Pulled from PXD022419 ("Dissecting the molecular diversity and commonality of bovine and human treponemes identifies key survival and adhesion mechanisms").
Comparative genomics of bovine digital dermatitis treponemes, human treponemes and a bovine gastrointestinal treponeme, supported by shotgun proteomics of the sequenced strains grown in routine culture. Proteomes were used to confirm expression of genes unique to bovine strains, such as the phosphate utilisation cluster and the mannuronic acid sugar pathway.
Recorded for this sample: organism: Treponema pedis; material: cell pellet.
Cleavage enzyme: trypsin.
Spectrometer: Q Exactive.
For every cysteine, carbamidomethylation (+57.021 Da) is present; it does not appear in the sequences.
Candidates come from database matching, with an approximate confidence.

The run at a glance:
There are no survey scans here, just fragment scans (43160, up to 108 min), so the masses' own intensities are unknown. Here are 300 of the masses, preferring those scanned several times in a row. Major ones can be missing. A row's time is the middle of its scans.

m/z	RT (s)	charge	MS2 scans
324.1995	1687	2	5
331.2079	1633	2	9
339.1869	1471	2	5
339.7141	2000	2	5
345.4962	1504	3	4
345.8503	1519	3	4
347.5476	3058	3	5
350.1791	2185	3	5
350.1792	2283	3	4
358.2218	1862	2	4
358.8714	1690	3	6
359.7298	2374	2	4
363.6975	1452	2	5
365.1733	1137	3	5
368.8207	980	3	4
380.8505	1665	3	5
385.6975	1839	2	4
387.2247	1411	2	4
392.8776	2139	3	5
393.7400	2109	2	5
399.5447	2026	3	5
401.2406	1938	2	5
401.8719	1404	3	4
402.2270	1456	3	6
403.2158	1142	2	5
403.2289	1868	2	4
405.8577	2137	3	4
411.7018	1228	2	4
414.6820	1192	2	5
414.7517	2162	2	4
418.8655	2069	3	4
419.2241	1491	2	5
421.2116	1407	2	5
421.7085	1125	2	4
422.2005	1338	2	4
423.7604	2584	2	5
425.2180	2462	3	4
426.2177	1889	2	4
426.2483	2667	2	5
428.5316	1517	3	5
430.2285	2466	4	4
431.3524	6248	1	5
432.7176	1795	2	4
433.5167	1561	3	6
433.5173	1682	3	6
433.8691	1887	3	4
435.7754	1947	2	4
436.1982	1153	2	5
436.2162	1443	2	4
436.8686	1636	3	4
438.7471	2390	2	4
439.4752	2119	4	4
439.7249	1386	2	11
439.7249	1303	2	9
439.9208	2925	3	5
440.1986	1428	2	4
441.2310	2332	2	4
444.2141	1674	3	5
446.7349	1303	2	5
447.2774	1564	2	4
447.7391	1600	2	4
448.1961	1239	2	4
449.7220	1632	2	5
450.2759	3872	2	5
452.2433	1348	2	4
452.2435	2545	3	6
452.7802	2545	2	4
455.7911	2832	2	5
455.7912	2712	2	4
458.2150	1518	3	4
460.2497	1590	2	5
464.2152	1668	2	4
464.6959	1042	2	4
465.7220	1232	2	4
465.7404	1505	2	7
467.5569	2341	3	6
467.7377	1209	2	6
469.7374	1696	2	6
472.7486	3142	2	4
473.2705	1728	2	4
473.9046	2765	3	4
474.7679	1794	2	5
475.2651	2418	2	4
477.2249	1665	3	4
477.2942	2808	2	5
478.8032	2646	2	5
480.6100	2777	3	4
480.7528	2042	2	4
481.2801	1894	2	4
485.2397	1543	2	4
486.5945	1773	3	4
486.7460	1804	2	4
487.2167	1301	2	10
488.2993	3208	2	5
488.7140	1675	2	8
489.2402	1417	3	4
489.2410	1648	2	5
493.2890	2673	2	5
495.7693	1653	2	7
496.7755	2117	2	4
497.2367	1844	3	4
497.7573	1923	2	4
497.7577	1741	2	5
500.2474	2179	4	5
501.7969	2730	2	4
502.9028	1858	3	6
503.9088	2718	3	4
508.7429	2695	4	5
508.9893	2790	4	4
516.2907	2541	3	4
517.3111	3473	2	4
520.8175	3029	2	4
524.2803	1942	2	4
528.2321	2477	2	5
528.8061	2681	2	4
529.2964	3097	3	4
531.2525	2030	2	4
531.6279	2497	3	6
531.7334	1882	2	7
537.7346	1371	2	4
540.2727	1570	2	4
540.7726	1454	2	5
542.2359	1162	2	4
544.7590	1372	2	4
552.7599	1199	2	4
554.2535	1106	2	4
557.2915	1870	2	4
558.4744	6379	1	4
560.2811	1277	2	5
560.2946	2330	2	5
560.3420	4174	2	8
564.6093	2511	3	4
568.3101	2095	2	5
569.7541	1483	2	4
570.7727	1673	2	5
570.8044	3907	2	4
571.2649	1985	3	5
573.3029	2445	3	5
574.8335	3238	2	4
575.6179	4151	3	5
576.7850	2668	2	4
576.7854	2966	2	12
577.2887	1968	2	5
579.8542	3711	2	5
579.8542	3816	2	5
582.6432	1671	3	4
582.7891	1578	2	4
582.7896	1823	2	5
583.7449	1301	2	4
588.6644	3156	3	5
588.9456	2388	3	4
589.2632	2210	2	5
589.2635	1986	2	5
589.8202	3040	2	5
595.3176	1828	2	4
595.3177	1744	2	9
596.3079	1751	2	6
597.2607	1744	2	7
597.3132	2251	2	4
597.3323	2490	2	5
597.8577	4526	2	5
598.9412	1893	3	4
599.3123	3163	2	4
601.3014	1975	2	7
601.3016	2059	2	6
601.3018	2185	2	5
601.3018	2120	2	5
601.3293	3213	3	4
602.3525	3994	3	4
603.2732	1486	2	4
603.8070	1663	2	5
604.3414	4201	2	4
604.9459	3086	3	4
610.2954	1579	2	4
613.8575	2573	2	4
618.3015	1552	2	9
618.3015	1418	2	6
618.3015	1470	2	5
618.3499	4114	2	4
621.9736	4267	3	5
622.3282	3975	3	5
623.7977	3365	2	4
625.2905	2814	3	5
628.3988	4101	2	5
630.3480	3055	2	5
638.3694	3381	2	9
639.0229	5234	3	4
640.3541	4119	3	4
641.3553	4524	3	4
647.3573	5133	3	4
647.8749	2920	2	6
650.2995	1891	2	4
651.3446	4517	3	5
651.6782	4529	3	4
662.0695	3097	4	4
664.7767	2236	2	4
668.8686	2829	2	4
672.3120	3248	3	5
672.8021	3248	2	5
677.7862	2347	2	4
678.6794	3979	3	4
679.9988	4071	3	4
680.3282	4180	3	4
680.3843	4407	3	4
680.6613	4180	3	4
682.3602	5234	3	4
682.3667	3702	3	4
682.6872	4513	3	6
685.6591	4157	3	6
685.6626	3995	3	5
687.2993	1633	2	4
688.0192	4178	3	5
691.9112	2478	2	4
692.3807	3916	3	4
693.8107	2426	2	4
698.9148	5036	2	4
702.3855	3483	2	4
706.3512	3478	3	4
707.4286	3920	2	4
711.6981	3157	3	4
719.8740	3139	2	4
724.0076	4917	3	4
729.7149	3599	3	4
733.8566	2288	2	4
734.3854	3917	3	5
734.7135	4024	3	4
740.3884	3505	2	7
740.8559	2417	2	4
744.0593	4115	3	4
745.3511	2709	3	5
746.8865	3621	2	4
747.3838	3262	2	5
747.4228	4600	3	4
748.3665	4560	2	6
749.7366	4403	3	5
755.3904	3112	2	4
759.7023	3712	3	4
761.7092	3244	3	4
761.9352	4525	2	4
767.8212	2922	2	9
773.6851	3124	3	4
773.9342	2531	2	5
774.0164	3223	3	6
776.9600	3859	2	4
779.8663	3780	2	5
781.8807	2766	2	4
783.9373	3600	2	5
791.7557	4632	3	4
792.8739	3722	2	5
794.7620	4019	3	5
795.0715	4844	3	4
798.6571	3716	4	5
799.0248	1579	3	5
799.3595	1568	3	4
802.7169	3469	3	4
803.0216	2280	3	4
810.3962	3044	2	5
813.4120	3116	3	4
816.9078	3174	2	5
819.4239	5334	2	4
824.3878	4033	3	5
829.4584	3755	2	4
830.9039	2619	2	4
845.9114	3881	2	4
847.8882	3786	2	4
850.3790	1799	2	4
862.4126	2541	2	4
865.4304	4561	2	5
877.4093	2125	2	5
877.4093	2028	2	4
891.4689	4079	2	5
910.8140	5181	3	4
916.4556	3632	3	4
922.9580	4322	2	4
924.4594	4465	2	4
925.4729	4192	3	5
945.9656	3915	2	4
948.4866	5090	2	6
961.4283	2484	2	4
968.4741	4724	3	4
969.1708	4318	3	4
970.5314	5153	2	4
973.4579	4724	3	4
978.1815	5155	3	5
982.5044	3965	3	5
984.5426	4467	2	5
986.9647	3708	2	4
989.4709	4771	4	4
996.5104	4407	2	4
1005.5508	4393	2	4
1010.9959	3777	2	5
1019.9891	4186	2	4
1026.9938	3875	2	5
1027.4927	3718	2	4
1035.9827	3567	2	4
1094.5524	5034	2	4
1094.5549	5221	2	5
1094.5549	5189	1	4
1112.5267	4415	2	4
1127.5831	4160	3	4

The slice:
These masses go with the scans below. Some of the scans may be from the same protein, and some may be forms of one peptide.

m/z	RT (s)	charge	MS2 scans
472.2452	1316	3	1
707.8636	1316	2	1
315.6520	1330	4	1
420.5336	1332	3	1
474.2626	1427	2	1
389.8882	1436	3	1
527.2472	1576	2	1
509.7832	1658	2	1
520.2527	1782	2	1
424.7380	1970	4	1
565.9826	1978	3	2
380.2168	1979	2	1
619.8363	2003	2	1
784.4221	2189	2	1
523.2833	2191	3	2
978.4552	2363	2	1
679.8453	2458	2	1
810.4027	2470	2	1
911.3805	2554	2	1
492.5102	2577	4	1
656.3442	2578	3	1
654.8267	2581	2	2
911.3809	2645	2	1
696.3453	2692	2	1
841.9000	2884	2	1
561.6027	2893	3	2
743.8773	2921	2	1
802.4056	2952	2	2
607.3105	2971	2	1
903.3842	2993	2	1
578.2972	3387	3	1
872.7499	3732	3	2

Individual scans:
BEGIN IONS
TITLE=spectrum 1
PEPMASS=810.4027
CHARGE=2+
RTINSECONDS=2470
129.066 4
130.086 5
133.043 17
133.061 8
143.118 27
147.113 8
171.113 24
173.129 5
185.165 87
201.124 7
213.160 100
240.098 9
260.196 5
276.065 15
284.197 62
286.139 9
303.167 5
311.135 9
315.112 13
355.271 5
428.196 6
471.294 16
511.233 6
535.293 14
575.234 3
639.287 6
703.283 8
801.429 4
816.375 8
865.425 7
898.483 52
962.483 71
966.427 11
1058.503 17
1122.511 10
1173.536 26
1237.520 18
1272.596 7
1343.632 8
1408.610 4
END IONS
Match: IVAVDCPGCIM[+15.9949]QIK (prob. 0.99)
Protein: (Fe-S)-binding protein (TPE_1245, S5ZU81, Treponema pedis)
Explained peaks:
y1 +K 147.11
y2 +I 260.20
y4 +M[+15.9949]Q 535.29
y7 +GCI 865.43
y8 +P 962.48
y9 +C 1122.51
y10 +D 1237.52
b2 +IV 213.16
b3 +A 284.20
y1-NH3 130.09
y4-CH4SO 471.29
y7-CH4SO 801.43
y8-CH4SO 898.48
y10-CH4SO 1173.54
a2 185.17
internal-VA-CO 143.12
internal-VA 171.11
internal-DC 276.07
internal-AVD 286.14
internal-CPG 315.11
internal-PGCI 428.20
internal-PGCIM[+15.9949] 575.23
immonium C(cam) 133.04

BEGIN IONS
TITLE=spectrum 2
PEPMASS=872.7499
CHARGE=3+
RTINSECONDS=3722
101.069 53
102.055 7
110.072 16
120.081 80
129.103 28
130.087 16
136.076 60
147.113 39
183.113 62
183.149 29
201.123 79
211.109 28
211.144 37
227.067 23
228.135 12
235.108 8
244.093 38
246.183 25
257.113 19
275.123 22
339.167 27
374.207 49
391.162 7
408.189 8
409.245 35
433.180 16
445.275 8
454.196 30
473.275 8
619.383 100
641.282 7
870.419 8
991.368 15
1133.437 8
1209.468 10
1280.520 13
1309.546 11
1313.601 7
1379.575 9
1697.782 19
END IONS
Match: EVQDFAYDCCLHAAAFVPLYVK (prob. 0.60); none of these (prob. 0.40)
Protein: Elongation factor Ts (tsf, S6A8Y3, Treponema pedis), if the peptide is right
Explained peaks:
y1 +K 147.11
y2 +V 246.18
y3 +Y 409.25
y5 +PL 619.38
y1-H2O 129.10
y1-NH3 130.09
b2-H2O 211.11
b3-H2O 339.17
b4-H2O 454.20
a1 102.06
a2 201.12
internal-PL-CO 183.15
internal-PL 211.14
internal-VQ 228.14
internal-AY 235.11
internal-QD 244.09
internal-PLY 374.21
internal-QDF 391.16
internal-VPLY 473.28
immonium Q 101.07
immonium H 110.07
immonium F 120.08
immonium Y 136.08

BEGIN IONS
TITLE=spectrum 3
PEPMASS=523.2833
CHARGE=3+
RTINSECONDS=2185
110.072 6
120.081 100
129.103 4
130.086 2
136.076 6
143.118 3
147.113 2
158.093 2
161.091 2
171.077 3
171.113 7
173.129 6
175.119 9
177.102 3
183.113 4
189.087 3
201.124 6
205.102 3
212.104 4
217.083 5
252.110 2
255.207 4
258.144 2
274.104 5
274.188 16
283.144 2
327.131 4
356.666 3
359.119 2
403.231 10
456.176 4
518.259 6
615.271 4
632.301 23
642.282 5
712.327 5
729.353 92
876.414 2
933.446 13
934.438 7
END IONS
Match: VTSEGIILIHNDEK (prob. 0.60); none of these (prob. 0.40)
Protein: Elongation factor Ts (tsf, S6A8Y3, Treponema pedis), if the peptide is right
Explained peaks:
y1 +K 147.11
y5 642.28
b2 +VT 201.12
y1-H2O 129.10
y1-NH3 130.09
y2-H2O 258.14
b2-H2O 183.11
a2 173.13
immonium H 110.07
Probable co-eluting peptide: LGFPNDEVR [z=2] - b2 171.11, y1 175.12, y2 274.19, y3 403.23, y4 518.26, y5 632.30, y6 729.35, y8 933.45

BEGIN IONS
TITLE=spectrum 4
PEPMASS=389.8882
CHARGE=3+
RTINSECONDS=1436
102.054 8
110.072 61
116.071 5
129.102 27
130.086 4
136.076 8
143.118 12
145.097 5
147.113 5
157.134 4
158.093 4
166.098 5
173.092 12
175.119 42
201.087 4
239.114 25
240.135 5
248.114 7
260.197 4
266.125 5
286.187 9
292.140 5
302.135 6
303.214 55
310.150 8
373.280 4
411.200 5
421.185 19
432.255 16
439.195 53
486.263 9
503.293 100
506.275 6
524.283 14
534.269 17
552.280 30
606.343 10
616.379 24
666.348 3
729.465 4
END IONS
Match: HTAELIAEKR (prob. 0.99)
Protein: (Fe-S)-binding protein (TPE_1245, S5ZU81, Treponema pedis)
Explained peaks:
y1 +R 175.12
y2 +K 303.21
y3 +E 432.26
y4 +A 503.29
y5 +I 616.38
y6 +L 729.47
b2 +HT 239.11
b3 +A 310.15
b4 +E 439.20
b5 +L 552.28
y1-NH3 158.09
y2-NH3 286.19
y4-NH3 486.26
b3-H2O 292.14
b4-H2O 421.19
b5-H2O 534.27
a4 411.20
a5 524.28
internal-TA-CO 145.10
internal-TA 173.09
internal-AE 201.09
internal-TAE 302.14
immonium E 102.05
immonium H 110.07

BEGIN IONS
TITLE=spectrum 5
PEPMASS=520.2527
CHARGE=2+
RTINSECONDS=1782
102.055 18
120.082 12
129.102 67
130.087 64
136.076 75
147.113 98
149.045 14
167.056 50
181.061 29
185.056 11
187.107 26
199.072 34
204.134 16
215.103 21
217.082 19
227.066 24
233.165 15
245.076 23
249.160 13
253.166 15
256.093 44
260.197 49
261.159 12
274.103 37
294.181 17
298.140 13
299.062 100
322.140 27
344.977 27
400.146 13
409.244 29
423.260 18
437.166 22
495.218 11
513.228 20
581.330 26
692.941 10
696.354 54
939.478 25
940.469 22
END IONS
Match: EDVDSAYIK (prob. 0.99)
Protein: Elongation factor Ts (tsf, S6A8Y3, Treponema pedis)
Explained peaks:
y1 +K 147.11
y2 +I 260.20
y3 +Y 423.26
y5 +SA 581.33
y6 +D 696.35
b2 +ED 245.08
y1-H2O 129.10
y1-NH3 130.09
b2-H2O 227.07
a1 102.06
a2 217.08
internal-DSA-H2O 256.09
internal-DSA 274.10
internal-SAY 322.14
internal-DSAY 437.17
immonium Y 136.08

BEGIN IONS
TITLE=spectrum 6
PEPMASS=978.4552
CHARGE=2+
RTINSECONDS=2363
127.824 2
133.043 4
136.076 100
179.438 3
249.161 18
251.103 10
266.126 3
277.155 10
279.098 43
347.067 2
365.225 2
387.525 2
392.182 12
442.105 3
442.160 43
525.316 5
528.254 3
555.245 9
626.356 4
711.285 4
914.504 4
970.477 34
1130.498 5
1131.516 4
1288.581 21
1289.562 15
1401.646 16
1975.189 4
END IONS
Match: YDYIISACPSCTHQLK (prob. 0.99)
Protein: (Fe-S)-binding protein (TPE_1245, S5ZU81, Treponema pedis)
Explained peaks:
y4 525.32
y5 +T 626.36
y8 +PSC 970.48
y9 +C 1130.50
y11 +SA 1288.58
y12 +I 1401.65
b2 +YD 279.10
b3 +Y 442.16
b4 +I 555.25
a2 251.10
internal-YI-CO 249.16
internal-HQ 266.13
internal-YI 277.16
internal-DYI 392.18
internal-PSCTHQ 711.29
immonium C(cam) 133.04
immonium Y 136.08

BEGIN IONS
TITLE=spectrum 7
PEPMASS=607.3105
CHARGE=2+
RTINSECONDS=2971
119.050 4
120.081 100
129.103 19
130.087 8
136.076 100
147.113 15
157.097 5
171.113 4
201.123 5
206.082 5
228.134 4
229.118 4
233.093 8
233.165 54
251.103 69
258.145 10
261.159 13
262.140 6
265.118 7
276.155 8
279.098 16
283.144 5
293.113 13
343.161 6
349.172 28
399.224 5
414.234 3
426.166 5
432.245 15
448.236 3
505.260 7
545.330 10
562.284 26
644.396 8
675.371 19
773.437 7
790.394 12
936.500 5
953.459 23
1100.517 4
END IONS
Match: LFYDLGGVSDK (prob. 0.99)
Protein: (Fe-S)-binding protein (TPE_1245, S5ZU81, Treponema pedis)
Explained peaks:
y1 +K 147.11
y2 +D 262.14
y3 +S 349.17
y4 +V 448.24
y5 +G 505.26
y6 +G 562.28
y7 +L 675.37
y8 +D 790.39
y9 +Y 953.46
y10 +F 1100.52
b2 +LF 261.16
y1-H2O 129.10
y1-NH3 130.09
a2 233.17
internal-GV 157.10
internal-LG 171.11
internal-DL-CO 201.12
internal-LGG 228.13
internal-DL 229.12
internal-YD-CO 251.10
internal-YD 279.10
internal-DLGG 343.16
internal-FYD 426.17
immonium F 120.08
immonium Y 136.08

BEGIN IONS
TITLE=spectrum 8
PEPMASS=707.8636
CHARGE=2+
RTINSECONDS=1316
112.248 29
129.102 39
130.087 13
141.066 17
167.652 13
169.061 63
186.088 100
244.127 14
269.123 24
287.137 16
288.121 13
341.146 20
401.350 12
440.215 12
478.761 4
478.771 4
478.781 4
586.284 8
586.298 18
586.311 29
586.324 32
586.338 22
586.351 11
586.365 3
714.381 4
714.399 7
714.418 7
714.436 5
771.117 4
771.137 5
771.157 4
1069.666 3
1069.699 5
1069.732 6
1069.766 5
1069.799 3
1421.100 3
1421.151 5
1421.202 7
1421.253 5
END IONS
Match: GQTADLDKPENVK (prob. 0.90)
Protein: Elongation factor Ts (tsf, S6A8Y3, Treponema pedis)
Explained peaks:
y5 586.32
y6 +K 714.42
b2 +GQ 186.09
b3 +T 287.14
b6 +ADL 586.28
y1-H2O 129.10
y1-NH3 130.09
b2-NH3 169.06
b3-H2O 269.12
b4-NH3 341.15
internal-TAD 288.12
internal-PENV 440.22

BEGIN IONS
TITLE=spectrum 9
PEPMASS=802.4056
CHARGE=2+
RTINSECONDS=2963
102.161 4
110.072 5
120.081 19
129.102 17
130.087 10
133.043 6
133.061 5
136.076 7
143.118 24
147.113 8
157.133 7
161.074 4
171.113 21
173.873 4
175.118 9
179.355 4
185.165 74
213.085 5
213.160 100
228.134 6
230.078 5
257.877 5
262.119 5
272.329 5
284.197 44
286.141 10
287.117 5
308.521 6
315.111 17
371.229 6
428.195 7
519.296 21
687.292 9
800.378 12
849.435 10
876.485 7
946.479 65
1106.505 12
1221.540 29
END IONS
Against scan 1, the neutral mass is about 15.99 Da lighter. Recurring here: scan 1's b2, b3 and y1. Moved by the same mass: scan 1's y4 to 519.30, y7 to 849.44, y8 to 946.48, y9 to 1106.51, y10 to 1221.54.
Match: IVAVDCPGCIMQIK (prob. 0.99)
Protein: (Fe-S)-binding protein (TPE_1245, S5ZU81, Treponema pedis)
Explained peaks:
y1 +K 147.11
y4 +MQI 519.30
y7 +GCI 849.44
y8 +P 946.48
y9 +C 1106.51
y10 +D 1221.54
b2 +IV 213.16
b3 +A 284.20
y1-H2O 129.10
y1-NH3 130.09
y3-NH3 371.23
a2 185.17
internal-VA-CO 143.12
internal-VA 171.11
internal-AVD 286.14
internal-CPG 315.11
internal-PGCI 428.20
internal-PGCIMQ 687.29
immonium C(cam) 133.04

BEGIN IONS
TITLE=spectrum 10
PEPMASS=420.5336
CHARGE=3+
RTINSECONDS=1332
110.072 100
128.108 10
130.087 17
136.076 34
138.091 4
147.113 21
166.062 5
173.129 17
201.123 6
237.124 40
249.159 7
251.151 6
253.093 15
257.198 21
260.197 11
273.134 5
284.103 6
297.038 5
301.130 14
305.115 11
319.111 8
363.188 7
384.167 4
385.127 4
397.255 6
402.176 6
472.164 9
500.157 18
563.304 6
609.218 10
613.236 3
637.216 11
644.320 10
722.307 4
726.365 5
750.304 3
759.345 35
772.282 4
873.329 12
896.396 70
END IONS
Match: VTYHDSCHLK (prob. 0.99)
Protein: (Fe-S)-binding protein (TPE_1245, S5ZU81, Treponema pedis)
Explained peaks:
y1 +K 147.11
y2 +L 260.20
y3 +H 397.26
y5 +SC 644.32
y6 +D 759.35
y7 +H 896.40
b2 +VT 201.12
y1-NH3 130.09
a2 173.13
internal-HL 251.15
internal-HD 253.09
internal-YH-CO 273.13
internal-YH 301.13
internal-TYH-H2O 384.17
internal-SCH 385.13
internal-TYH 402.18
internal-HDSC 500.16
immonium H 110.07
immonium Y 136.08

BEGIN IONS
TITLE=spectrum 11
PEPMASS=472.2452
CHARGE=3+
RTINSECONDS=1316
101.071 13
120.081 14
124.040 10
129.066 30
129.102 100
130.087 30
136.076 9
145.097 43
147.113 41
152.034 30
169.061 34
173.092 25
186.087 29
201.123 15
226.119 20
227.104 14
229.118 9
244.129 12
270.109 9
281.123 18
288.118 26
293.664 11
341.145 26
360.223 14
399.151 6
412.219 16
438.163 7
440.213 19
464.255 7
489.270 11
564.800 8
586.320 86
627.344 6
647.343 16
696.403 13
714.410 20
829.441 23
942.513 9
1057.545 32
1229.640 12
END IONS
The same neutral mass as scan 8, in a different charge state and at about the same time. The peaks in common include scan 8's b2, y5 and y6.
Match: GQTADLDKPENVK (prob. 0.99)
Protein: Elongation factor Ts (tsf, S6A8Y3, Treponema pedis)
Explained peaks:
y1 +K 147.11
y3 +NV 360.22
y4 +E 489.27
y5 +P 586.32
y5²⁺ 293.66
y6 +K 714.41
y7 +D 829.44
y8 +L 942.51
y9 +D 1057.55
y10²⁺ +A 564.80
y11 +T 1229.64
b2 +GQ 186.09
y1-H2O 129.10
y1-NH3 130.09
y6-H2O 696.40
b2-NH3 169.06
b3-NH3 270.11
b4-NH3 341.15
internal-TA-CO 145.10
internal-TA 173.09
internal-DL-CO 201.12
internal-PE 227.10
internal-DL 229.12
internal-DK 244.13
internal-TAD 288.12
internal-PENV 440.21
immonium Q 101.07

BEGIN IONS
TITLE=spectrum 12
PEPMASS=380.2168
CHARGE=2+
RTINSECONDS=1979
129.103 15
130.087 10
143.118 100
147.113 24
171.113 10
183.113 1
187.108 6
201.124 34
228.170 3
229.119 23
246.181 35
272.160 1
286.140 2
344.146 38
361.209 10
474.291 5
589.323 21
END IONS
Match: GLDIDVK (prob. 0.98)
Protein: (Fe-S)-binding protein (TPE_1245, S5ZU81, Treponema pedis)
Explained peaks:
y1 +K 147.11
y2 +V 246.18
y3 +D 361.21
y4 +I 474.29
y5 +D 589.32
b2 +GL 171.11
b3 +D 286.14
y1-H2O 129.10
y1-NH3 130.09
y2-H2O 228.17
a2 143.12
internal-LD-CO 201.12
internal-LD 229.12
internal-DID 344.15

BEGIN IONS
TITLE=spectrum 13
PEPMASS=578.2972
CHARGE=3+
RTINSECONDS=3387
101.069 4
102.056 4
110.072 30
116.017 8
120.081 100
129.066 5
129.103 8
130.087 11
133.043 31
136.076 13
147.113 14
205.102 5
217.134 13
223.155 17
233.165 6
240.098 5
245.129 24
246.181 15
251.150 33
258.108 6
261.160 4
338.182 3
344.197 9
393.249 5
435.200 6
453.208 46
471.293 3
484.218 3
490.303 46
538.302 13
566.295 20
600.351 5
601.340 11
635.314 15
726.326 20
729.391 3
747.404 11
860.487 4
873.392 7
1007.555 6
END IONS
Match: HLSDICFLEQPFVK (prob. 0.99)
Protein: Elongation factor Ts (tsf, S6A8Y3, Treponema pedis)
Explained peaks:
y1 +K 147.11
y2 +V 246.18
y3 +F 393.25
y4 +P 490.30
y6 +EQ 747.40
y7 +L 860.49
y8 +F 1007.56
b2 +HL 251.15
b3 +S 338.18
b4 +D 453.21
b5 +I 566.30
b6 +C 726.33
b7 +F 873.39
y1-H2O 129.10
y1-NH3 130.09
y5-NH3 601.34
y6-H2O 729.39
b4-H2O 435.20
a2 223.16
a5 538.30
internal-PF-CO 217.13
internal-FL-CO 233.17
internal-EQ-H2O 240.10
internal-PF 245.13
internal-EQ 258.11
internal-FL 261.16
internal-PFV 344.20
immonium Q 101.07
immonium E 102.06
immonium H 110.07
immonium F 120.08
immonium C(cam) 133.04

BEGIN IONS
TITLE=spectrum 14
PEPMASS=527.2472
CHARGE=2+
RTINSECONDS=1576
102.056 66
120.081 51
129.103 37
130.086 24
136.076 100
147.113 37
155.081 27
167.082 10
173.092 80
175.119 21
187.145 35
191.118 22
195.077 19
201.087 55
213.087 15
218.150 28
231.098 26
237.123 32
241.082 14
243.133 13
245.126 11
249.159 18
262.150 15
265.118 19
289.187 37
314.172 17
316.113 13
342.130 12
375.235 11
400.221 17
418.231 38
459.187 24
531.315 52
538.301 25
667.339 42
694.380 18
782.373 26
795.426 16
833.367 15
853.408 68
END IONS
Match: AEADEYISR (prob. 0.99)
Protein: Elongation factor Ts (tsf, S6A8Y3, Treponema pedis)
Explained peaks:
y1 +R 175.12
y2 +S 262.15
y3 +I 375.24
y4 +Y 538.30
y5 +E 667.34
y6 +D 782.37
y7 +A 853.41
b2 +AE 201.09
y2-NH3 245.13
a2 173.09
internal-EAD 316.11
immonium E 102.06
immonium Y 136.08
Probable co-eluting peptide: EETYIEAAK [z=2] - y1 147.11, y2 218.15, y3 289.19, y4 418.23, y5 531.32, y6 694.38, y7 795.43

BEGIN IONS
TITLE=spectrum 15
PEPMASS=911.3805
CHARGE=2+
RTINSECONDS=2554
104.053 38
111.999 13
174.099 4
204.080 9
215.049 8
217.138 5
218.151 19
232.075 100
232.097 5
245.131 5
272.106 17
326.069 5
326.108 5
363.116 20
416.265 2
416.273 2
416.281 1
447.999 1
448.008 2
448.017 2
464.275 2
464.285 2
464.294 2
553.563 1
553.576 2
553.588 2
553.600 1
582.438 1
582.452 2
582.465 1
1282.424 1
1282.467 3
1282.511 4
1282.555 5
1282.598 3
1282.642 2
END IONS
Match: ACMIEM[+15.9949]TCETDFVAK (prob. 0.90)
Protein: Elongation factor Ts (tsf, S6A8Y3, Treponema pedis)
Explained peaks:
y2 +AK 218.15
y4 +FV 464.29
b2 +AC 232.08
b3 +M 363.12
y11-CH4SO 1282.56
a2 204.08
internal-MI-CO 217.14
internal-MI 245.13
immonium M 104.05

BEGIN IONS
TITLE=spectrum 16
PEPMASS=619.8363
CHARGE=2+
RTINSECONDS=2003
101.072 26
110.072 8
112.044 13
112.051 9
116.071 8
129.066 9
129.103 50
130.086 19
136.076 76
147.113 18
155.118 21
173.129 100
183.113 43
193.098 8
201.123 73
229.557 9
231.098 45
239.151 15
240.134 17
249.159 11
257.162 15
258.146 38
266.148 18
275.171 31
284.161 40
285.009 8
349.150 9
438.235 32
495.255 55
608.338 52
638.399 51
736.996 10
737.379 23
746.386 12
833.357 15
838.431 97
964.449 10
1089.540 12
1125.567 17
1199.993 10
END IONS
Match: ISTVTEIGYQK (prob. 0.99)
Protein: Tetracycline resistance leader peptide (TPE_0402, S5ZY27, Treponema pedis)
Explained peaks:
y1 +K 147.11
y2 +Q 275.17
y3 +Y 438.24
y4 +G 495.26
y5 +I 608.34
y6 +E 737.38
y7 +T 838.43
y10 +STV 1125.57
b2 +IS 201.12
y1-H2O 129.10
y1-NH3 130.09
y2-H2O 257.16
y2-NH3 258.15
b2-H2O 183.11
b3-H2O 284.16
a2 173.13
internal-TE 231.10
internal-GYQ 349.15
immonium Q 101.07
immonium Y 136.08

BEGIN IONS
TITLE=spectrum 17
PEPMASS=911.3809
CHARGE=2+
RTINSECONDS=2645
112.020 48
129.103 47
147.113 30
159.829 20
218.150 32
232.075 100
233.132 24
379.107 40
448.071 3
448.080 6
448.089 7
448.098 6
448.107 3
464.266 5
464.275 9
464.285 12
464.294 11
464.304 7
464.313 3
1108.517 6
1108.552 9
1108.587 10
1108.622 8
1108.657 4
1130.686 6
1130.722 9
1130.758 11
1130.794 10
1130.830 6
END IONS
Same precursor as scan 15, but 2 min later. A modification may sit on another residue here, which would move the fragments between the two sites. Shared peaks include that scan's b2, y2 and y4.
Match: ACM[+15.9949]IEMTCETDFVAK (prob. 0.75); ACMIEM[+15.9949]TCETDFVAK (prob. 0.15)
Same sequence; the site is what is uncertain.
Protein: Elongation factor Ts (tsf, S6A8Y3, Treponema pedis)
Explained peaks, taking the likeliest candidate:
y1 +K 147.11
y2 +A 218.15
y4 +FV 464.29
b2 +AC 232.08
b3 +M[+15.9949] 379.11
y1-H2O 129.10

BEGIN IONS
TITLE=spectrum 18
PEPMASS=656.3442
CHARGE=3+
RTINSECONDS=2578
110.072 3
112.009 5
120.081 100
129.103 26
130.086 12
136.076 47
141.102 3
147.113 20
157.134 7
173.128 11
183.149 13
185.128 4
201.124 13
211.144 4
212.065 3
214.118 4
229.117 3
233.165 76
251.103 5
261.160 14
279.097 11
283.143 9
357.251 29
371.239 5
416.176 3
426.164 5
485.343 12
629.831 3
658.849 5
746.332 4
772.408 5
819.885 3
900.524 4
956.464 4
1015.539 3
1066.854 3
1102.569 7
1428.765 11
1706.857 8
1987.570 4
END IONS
Compared with scan 7, this peptide measures about 753.40 Da heavier. Shared peaks include that scan's b2 and y1. Shifted by that mass: scan 7's y2 to 1015.54 (y9 here), y3 to 1102.57 (y10 here), y7 to 1428.77 (y14 here), y9 to 1706.86 (y16 here).
Match: LFYDLGGVSDKGDDKPIK (prob. 0.99)
Protein: (Fe-S)-binding protein (TPE_1245, S5ZU81, Treponema pedis)
Explained peaks:
y1 +K 147.11
y3 +PI 357.25
y4 +K 485.34
y7 +GDD 772.41
y8 +K 900.52
y9 +D 1015.54
y10 +S 1102.57
y12²⁺ +GV 629.83
y14 +LG 1428.77
y16 +YD 1706.86
b2 +LF 261.16
y1-H2O 129.10
y1-NH3 130.09
a2 233.17
internal-PI-CO 183.15
internal-DL-CO 201.12
internal-PI 211.14
internal-GGV 214.12
internal-DL 229.12
internal-YD-CO 251.10
internal-YD 279.10
internal-DKGD 416.18
internal-FYD 426.16
immonium F 120.08
immonium Y 136.08

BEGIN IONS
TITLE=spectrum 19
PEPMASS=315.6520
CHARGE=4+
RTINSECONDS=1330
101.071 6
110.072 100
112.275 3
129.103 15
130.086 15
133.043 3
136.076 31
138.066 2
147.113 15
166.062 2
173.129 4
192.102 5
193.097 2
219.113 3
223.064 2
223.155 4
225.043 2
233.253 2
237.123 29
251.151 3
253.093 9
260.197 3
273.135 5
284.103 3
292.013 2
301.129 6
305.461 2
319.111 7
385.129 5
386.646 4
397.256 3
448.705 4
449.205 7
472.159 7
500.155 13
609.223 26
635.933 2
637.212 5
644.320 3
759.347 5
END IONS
Same neutral mass as scan 10, in a different charge state and at about the same time. Recurring here: that scan's y1, y2, y3, y5 and y6.
Match: VTYHDSCHLK (prob. 0.99)
Protein: (Fe-S)-binding protein (TPE_1245, S5ZU81, Treponema pedis)
Explained peaks:
y1 +K 147.11
y2 +L 260.20
y3 +H 397.26
y5 +SC 644.32
y6 +D 759.35
y7²⁺ +H 448.71
y1-H2O 129.10
y1-NH3 130.09
a2 173.13
internal-HL-CO 223.16
internal-HL 251.15
internal-HD 253.09
internal-YH-CO 273.14
internal-YH 301.13
internal-SCH 385.13
internal-HDSC 500.16
immonium H 110.07
immonium C(cam) 133.04
immonium Y 136.08

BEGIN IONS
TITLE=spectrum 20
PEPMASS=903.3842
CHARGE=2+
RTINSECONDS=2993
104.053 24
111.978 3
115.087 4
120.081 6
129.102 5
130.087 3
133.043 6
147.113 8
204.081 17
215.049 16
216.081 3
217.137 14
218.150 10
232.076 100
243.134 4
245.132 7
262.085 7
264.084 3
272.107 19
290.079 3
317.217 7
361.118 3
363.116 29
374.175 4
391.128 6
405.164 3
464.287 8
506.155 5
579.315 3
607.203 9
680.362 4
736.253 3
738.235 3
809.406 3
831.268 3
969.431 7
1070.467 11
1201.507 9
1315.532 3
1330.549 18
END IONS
Against scan 15, the neutral mass is about 15.99 Da lighter. Shared peaks include scan 15's b2, b3, y2 and y4.
Match: ACMIEMTCETDFVAK (prob. 0.99)
Protein: Elongation factor Ts (tsf, S6A8Y3, Treponema pedis)
Explained peaks:
y1 +K 147.11
y2 +A 218.15
y3 +V 317.22
y4 +F 464.29
y5 +D 579.32
y6 +T 680.36
y7 +E 809.41
y8 +C 969.43
y11 +EMT 1330.55
b2 +AC 232.08
b3 +M 363.12
y1-H2O 129.10
y1-NH3 130.09
a2 204.08
internal-MI-CO 217.14
internal-IE 243.13
internal-MI 245.13
internal-TC 262.09
internal-CE 290.08
internal-MIE 374.18
internal-TCE 391.13
internal-CMI 405.16
internal-CETD 506.16
immonium M 104.05
immonium F 120.08
immonium C(cam) 133.04

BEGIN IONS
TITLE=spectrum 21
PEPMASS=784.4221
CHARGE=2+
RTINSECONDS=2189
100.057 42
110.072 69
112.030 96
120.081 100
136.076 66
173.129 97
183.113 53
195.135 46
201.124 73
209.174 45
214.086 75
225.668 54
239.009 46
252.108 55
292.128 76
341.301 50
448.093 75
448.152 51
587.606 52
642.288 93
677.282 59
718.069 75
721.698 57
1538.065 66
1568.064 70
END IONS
Match: VTSEGIILIHNDEK (prob. 0.60); none of these (prob. 0.40)
Protein: Elongation factor Ts (tsf, S6A8Y3, Treponema pedis), if the peptide is right
Explained peaks:
y5 642.29
b2 +VT 201.12
b2-H2O 183.11
a2 173.13
immonium H 110.07

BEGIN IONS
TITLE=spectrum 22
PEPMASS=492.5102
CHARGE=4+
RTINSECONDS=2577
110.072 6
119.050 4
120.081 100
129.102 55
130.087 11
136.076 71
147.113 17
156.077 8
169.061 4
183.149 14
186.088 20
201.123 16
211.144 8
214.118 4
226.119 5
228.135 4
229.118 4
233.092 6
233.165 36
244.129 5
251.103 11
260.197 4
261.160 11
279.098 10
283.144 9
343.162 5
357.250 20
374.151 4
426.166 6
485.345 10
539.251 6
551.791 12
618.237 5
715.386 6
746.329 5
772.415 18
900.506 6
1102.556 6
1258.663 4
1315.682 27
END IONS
Same neutral mass as scan 18, in a different charge state and at about the same time. Recurring here: scan 18's b2, y1, y3, y4, y7 and y8.
Match: LFYDLGGVSDKGDDKPIK (prob. 0.99)
Protein: (Fe-S)-binding protein (TPE_1245, S5ZU81, Treponema pedis)
Explained peaks:
y1 +K 147.11
y2 +I 260.20
y3 +P 357.25
y4 +K 485.35
y7 +GDD 772.42
y8 +K 900.51
y10²⁺ +SD 551.79
y12 +GV 1258.66
y13 +G 1315.68
b2 +LF 261.16
b4 +YD 539.25
y1-H2O 129.10
y1-NH3 130.09
a2 233.17
internal-PI-CO 183.15
internal-DL-CO 201.12
internal-PI 211.14
internal-GGV 214.12
internal-LGG 228.14
internal-DL 229.12
internal-DK 244.13
internal-YD-CO 251.10
internal-YD 279.10
internal-DLGG 343.16
internal-FYD 426.17
immonium F 120.08
immonium Y 136.08

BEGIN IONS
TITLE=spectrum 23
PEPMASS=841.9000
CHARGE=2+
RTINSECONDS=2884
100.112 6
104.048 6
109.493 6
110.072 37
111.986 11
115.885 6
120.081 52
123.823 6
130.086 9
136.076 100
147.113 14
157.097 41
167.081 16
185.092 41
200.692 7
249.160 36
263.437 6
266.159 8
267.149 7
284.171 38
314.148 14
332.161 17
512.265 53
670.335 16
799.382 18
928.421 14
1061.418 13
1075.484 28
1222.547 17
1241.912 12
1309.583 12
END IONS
Match: LYPSFFEEGTPMHK (prob. 0.99)
Protein: (Fe-S)-binding protein (TPE_1245, S5ZU81, Treponema pedis)
Explained peaks:
y1 +K 147.11
y2 +H 284.17
y4 +PM 512.27
y6 +GT 670.34
y7 +E 799.38
y8 +E 928.42
y9 +F 1075.48
y10 +F 1222.55
y11 +S 1309.58
y1-NH3 130.09
y2-H2O 266.16
y2-NH3 267.15
a2 249.16
internal-PS-CO 157.10
internal-PS-H2O 167.08
internal-PS 185.09
internal-PSF-H2O 314.15
internal-PSF 332.16
immonium H 110.07
immonium F 120.08
immonium Y 136.08

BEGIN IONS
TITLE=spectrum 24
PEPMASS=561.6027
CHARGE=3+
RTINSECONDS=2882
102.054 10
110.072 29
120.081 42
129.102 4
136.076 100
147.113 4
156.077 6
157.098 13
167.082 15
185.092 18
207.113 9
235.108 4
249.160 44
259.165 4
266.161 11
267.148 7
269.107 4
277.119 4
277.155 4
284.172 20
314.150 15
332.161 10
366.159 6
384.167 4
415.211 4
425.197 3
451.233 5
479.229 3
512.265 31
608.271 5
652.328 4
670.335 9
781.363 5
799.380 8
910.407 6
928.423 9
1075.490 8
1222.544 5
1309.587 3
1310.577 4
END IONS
Same neutral mass as scan 23, in a different charge state and at about the same time. Recurring here: that scan's y2, y4, y6, y7, y8, y9, y10 and y11.
Match: LYPSFFEEGTPMHK (prob. 0.99)
Protein: (Fe-S)-binding protein (TPE_1245, S5ZU81, Treponema pedis)
Explained peaks:
y1 +K 147.11
y2 +H 284.17
y3 +M 415.21
y4 +P 512.27
y6 +GT 670.34
y7 +E 799.38
y8 +E 928.42
y9 +F 1075.49
y10 +F 1222.54
y11 +S 1309.59
b2 +LY 277.16
y1-H2O 129.10
y2-H2O 266.16
y2-NH3 267.15
y6-H2O 652.33
y7-H2O 781.36
y8-H2O 910.41
a2 249.16
internal-PS-CO 157.10
internal-PS-H2O 167.08
internal-PS 185.09
internal-SF-CO 207.11
internal-SF 235.11
internal-MH 269.11
internal-FE 277.12
internal-PSF-H2O 314.15
internal-PSF 332.16
internal-PMH 366.16
internal-PSFF 479.23
internal-PSFFE 608.27
immonium E 102.05
immonium H 110.07
immonium F 120.08
immonium Y 136.08

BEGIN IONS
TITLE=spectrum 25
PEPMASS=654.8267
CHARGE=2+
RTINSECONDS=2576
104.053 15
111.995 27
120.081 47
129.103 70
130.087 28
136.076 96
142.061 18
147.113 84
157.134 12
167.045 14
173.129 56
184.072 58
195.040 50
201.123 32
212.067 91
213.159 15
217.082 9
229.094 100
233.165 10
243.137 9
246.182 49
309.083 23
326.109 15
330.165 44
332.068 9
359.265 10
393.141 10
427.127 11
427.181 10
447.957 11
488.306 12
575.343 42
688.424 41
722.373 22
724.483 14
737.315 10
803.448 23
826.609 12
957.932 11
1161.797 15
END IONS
Match: NNNYDISEIVK (prob. 0.99)
Protein: Tetracycline resistance leader peptide (TPE_0402, S5ZY27, Treponema pedis)
Explained peaks:
y1 +K 147.11
y2 +V 246.18
y3 +I 359.27
y4 +E 488.31
y5 +S 575.34
y6 +I 688.42
y7 +D 803.45
b2 +NN 229.09
y1-H2O 129.10
y1-NH3 130.09
b2-NH3 212.07
b3-NH3 326.11
internal-IS-CO 173.13
internal-IS 201.12
internal-IV 213.16
internal-SE 217.08
internal-ISE 330.17
internal-NYD 393.14
immonium Y 136.08

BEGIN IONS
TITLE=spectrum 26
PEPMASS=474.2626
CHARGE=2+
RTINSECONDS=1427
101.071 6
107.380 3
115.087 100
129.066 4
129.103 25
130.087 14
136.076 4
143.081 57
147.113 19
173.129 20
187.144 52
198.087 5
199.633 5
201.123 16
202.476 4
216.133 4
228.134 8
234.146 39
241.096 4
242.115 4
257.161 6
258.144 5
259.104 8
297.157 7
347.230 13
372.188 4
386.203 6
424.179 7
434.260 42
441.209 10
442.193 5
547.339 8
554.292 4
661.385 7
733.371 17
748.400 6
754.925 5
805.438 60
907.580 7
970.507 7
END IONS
Match: AAGSNLSLSK (prob. 0.99)
Protein: Elongation factor Ts (tsf, S6A8Y3, Treponema pedis)
Explained peaks:
y1 +K 147.11
y2 +S 234.15
y3 +L 347.23
y4 +S 434.26
y5 +L 547.34
y6 +N 661.39
y8 +GS 805.44
b2 +AA 143.08
y1-H2O 129.10
y1-NH3 130.09
y2-H2O 216.13
a2 115.09
internal-AG-CO 101.07
internal-AG 129.07
internal-LS-CO 173.13
internal-LS 201.12
internal-NL 228.13
internal-GSN 259.10
internal-GSNL 372.19

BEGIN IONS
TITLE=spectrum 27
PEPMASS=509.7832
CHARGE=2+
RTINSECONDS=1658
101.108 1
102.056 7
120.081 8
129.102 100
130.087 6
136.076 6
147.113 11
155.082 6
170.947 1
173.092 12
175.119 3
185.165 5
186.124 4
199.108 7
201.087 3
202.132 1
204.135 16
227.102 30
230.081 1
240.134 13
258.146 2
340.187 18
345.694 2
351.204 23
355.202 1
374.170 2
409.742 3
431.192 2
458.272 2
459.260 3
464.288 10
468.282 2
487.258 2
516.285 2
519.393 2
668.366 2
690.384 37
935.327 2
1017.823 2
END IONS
Match: AEKPEIFGK (prob. 0.99)
Protein: Elongation factor Ts (tsf, S6A8Y3, Treponema pedis)
Explained peaks:
y1 +K 147.11
y2 +G 204.14
y3 +F 351.20
y4 +I 464.29
y6 +PE 690.38
y6²⁺ 345.69
y7²⁺ +K 409.74
b2 +AE 201.09
b6 668.37
y1-H2O 129.10
y1-NH3 130.09
y2-H2O 186.12
a2 173.09
internal-PEI 340.19
internal-KPEI 468.28
internal-PEIF 487.26
immonium K 101.11
immonium E 102.06
immonium F 120.08

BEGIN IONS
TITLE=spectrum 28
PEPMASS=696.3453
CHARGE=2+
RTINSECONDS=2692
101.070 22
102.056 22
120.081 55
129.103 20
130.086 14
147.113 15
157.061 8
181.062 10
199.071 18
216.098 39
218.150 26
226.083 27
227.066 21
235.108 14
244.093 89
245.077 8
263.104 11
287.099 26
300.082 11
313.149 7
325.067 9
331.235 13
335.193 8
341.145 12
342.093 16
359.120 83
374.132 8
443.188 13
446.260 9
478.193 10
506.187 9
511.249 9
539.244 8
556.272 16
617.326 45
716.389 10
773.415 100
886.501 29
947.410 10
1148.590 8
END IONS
Match: NEDFIGVGNDIAK (prob. 0.99)
Protein: Elongation factor Ts (tsf, S6A8Y3, Treponema pedis)
Explained peaks:
y1 +K 147.11
y2 +A 218.15
y3 +I 331.24
y4 +D 446.26
y6 +GN 617.33
y7 +V 716.39
y8 +G 773.42
y9 +I 886.50
y11 +DF 1148.59
b2 +NE 244.09
b3 +D 359.12
b4 +F 506.19
y1-H2O 129.10
y1-NH3 130.09
b2-H2O 226.08
b2-NH3 227.07
b3-NH3 342.09
a2 216.10
a4 478.19
internal-DF-CO 235.11
internal-ED 245.08
internal-DF 263.10
internal-GND 287.10
immonium E 102.06
immonium F 120.08

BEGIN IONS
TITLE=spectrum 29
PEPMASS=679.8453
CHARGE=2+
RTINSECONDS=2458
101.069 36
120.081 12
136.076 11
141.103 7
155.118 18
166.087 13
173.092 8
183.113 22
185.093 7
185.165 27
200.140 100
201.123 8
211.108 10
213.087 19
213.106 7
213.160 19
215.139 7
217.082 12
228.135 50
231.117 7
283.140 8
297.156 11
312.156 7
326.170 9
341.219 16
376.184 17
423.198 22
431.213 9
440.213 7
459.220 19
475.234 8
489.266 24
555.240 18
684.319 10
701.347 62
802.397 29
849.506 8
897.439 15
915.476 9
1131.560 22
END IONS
Match: NLSEITPDLNDK (prob. 0.99)
Protein: Elongation factor Ts (tsf, S6A8Y3, Treponema pedis)
Explained peaks:
y3 +NDK 376.18
y4 +L 489.27
y6 +PD 701.35
y7 +T 802.40
y8 +I 915.48
y10 +SE 1131.56
b2 +NL 228.14
y6-NH3 684.32
b2-NH3 211.11
b3-H2O 297.16
a2 200.14
internal-LS-H2O 183.11
internal-PD-CO 185.09
internal-LS 201.12
internal-PD 213.09
internal-IT 215.14
internal-SE 217.08
internal-PDL 326.17
internal-SEIT 431.21
internal-PDLN 440.21
internal-PDLND 555.24

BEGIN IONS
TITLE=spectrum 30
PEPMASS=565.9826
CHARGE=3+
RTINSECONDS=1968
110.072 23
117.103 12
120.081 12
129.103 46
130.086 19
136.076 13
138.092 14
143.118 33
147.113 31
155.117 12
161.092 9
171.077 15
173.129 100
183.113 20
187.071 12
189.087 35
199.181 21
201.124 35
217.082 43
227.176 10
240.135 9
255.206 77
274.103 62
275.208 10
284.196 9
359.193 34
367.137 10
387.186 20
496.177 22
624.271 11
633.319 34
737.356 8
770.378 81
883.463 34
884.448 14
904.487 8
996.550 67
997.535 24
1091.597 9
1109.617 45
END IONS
Match: VTSEGIILIHNDEKK (prob. 0.99)
Protein: Elongation factor Ts (tsf, S6A8Y3, Treponema pedis)
Explained peaks:
y1 +K 147.11
y2 +K 275.21
y5 +NDE 633.32
y6 +H 770.38
y7 +I 883.46
y8 +L 996.55
y9 +I 1109.62
b2 +VT 201.12
y1-H2O 129.10
y1-NH3 130.09
b2-H2O 183.11
a2 173.13
internal-TS-CO 161.09
internal-TS-H2O 171.08
internal-EG 187.07
internal-TS 189.09
internal-II-CO 199.18
internal-SE 217.08
internal-II 227.18
internal-SEG 274.10
internal-GII 284.20
internal-HND 367.14
internal-SEGI 387.19
internal-HNDE 496.18
immonium H 110.07

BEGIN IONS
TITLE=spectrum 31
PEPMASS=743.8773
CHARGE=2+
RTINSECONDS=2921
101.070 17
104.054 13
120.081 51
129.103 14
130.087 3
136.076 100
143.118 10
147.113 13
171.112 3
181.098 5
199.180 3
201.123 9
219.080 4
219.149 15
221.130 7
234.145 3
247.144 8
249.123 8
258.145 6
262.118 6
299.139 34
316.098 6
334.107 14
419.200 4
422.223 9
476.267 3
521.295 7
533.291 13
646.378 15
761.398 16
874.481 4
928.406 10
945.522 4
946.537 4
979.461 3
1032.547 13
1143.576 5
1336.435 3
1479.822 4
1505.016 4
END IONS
Match: YYQSAIDLGSLEK (prob. 0.99)
Protein: Tetracycline resistance leader peptide (TPE_0402, S5ZY27, Treponema pedis)
Explained peaks:
y1 +K 147.11
y4 +SLE 476.27
y5 +G 533.29
y6 +L 646.38
y7 +D 761.40
y8 +I 874.48
y9 +A 945.52
y10 +S 1032.55
y1-H2O 129.10
y1-NH3 130.09
y2-H2O 258.15
y11-NH3 1143.58
a2 299.14
internal-LG-CO 143.12
internal-LG 171.11
internal-SL 201.12
immonium Q 101.07
immonium Y 136.08

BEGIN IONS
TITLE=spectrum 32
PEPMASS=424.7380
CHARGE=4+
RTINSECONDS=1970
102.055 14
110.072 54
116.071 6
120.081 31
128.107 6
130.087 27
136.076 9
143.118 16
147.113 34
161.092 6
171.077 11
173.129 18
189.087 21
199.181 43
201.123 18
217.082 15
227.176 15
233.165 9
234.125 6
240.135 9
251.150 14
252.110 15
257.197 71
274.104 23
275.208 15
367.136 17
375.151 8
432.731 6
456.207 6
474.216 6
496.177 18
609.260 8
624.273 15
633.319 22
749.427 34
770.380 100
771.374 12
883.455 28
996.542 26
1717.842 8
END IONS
Same neutral mass as scan 30, at another charge and at about the same time. Recurring here: scan 30's b2, y1, y2, y5, y6, y7 and y8.
Match: VTSEGIILIHNDEKK (prob. 0.99)
Protein: Elongation factor Ts (tsf, S6A8Y3, Treponema pedis)
Explained peaks:
y1 +K 147.11
y2 +K 275.21
y5 +NDE 633.32
y6 +H 770.38
y7 +I 883.46
y8 +L 996.54
b2 +VT 201.12
b5 +SEG 474.22
y1-NH3 130.09
y2-H2O 257.20
b5-H2O 456.21
a2 173.13
internal-TS-CO 161.09
internal-TS-H2O 171.08
internal-TS 189.09
internal-II-CO 199.18
internal-SE 217.08
internal-II 227.18
internal-IH 251.15
internal-HN 252.11
internal-SEG 274.10
internal-HND 367.14
internal-TSEG 375.15
internal-HNDE 496.18
immonium E 102.06
immonium H 110.07

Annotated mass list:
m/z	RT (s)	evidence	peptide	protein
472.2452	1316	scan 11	GQTADLDKPENVK	tsf
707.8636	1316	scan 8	GQTADLDKPENVK	tsf
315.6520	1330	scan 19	VTYHDSCHLK	(Fe-S)-binding protein (S5ZU81)
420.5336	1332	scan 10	VTYHDSCHLK	(Fe-S)-binding protein (S5ZU81)
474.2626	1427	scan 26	AAGSNLSLSK	tsf
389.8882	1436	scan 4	HTAELIAEKR	(Fe-S)-binding protein (S5ZU81)
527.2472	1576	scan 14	AEADEYISR	tsf
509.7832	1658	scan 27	AEKPEIFGK	tsf
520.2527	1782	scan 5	EDVDSAYIK	tsf
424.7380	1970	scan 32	VTSEGIILIHNDEKK	tsf
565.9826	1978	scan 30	VTSEGIILIHNDEKK	tsf
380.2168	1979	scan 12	GLDIDVK	(Fe-S)-binding protein (S5ZU81)
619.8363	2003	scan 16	ISTVTEIGYQK	Tetracycline resistance leader peptide (S5ZY27)
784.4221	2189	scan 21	VTSEGIILIHNDEK (uncertain)	tsf, if the peptide is right
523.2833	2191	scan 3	VTSEGIILIHNDEK (uncertain)	tsf, if the peptide is right
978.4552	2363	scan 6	YDYIISACPSCTHQLK	(Fe-S)-binding protein (S5ZU81)
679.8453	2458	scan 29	NLSEITPDLNDK	tsf
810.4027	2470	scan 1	IVAVDCPGCIM[+15.9949]QIK	(Fe-S)-binding protein (S5ZU81)
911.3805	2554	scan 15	ACMIEM[+15.9949]TCETDFVAK	tsf
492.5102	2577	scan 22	LFYDLGGVSDKGDDKPIK	(Fe-S)-binding protein (S5ZU81)
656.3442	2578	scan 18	LFYDLGGVSDKGDDKPIK	(Fe-S)-binding protein (S5ZU81)
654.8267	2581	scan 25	NNNYDISEIVK	Tetracycline resistance leader peptide (S5ZY27)
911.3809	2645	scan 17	ACM[+15.9949]IEMTCETDFVAK (site uncertain)	tsf
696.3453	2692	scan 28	NEDFIGVGNDIAK	tsf
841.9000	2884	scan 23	LYPSFFEEGTPMHK	(Fe-S)-binding protein (S5ZU81)
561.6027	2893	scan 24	LYPSFFEEGTPMHK	(Fe-S)-binding protein (S5ZU81)
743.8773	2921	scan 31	YYQSAIDLGSLEK	Tetracycline resistance leader peptide (S5ZY27)
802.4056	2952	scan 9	IVAVDCPGCIMQIK	(Fe-S)-binding protein (S5ZU81)
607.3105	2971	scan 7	LFYDLGGVSDK	(Fe-S)-binding protein (S5ZU81)
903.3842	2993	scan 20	ACMIEMTCETDFVAK	tsf
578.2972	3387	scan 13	HLSDICFLEQPFVK	tsf
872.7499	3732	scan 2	EVQDFAYDCCLHAAAFVPLYVK (uncertain)	tsf, if the peptide is right

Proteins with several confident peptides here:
- Scans 1, 4, 6, 7, 9, 10, 12, 18, 19, 22, 23 and 24: 8 peptides of (Fe-S)-binding protein (TPE_1245, S5ZU81, Treponema pedis). These scans cover residues 545-574, 589-616, 679-692 and 699-715 of its 718 residues.
- Scans 5, 8, 11, 13, 14, 15, 17, 20, 26, 27, 28, 29, 30 and 32: 10 peptides of Elongation factor Ts (tsf, S6A8Y3, Treponema pedis). These scans cover residues 55-97, 103-114, 136-144, 160-168, 193-201, 209-221, 232-245 and 261-270 of its 280 residues. Scans 2, 3 and 21 may belong here too.
- Scans 16, 25 and 31: 3 peptides of Tetracycline resistance leader peptide (TPE_0402, S5ZY27, Treponema pedis). These scans cover residues 37-47, 90-102 and 259-269 of its 281 residues.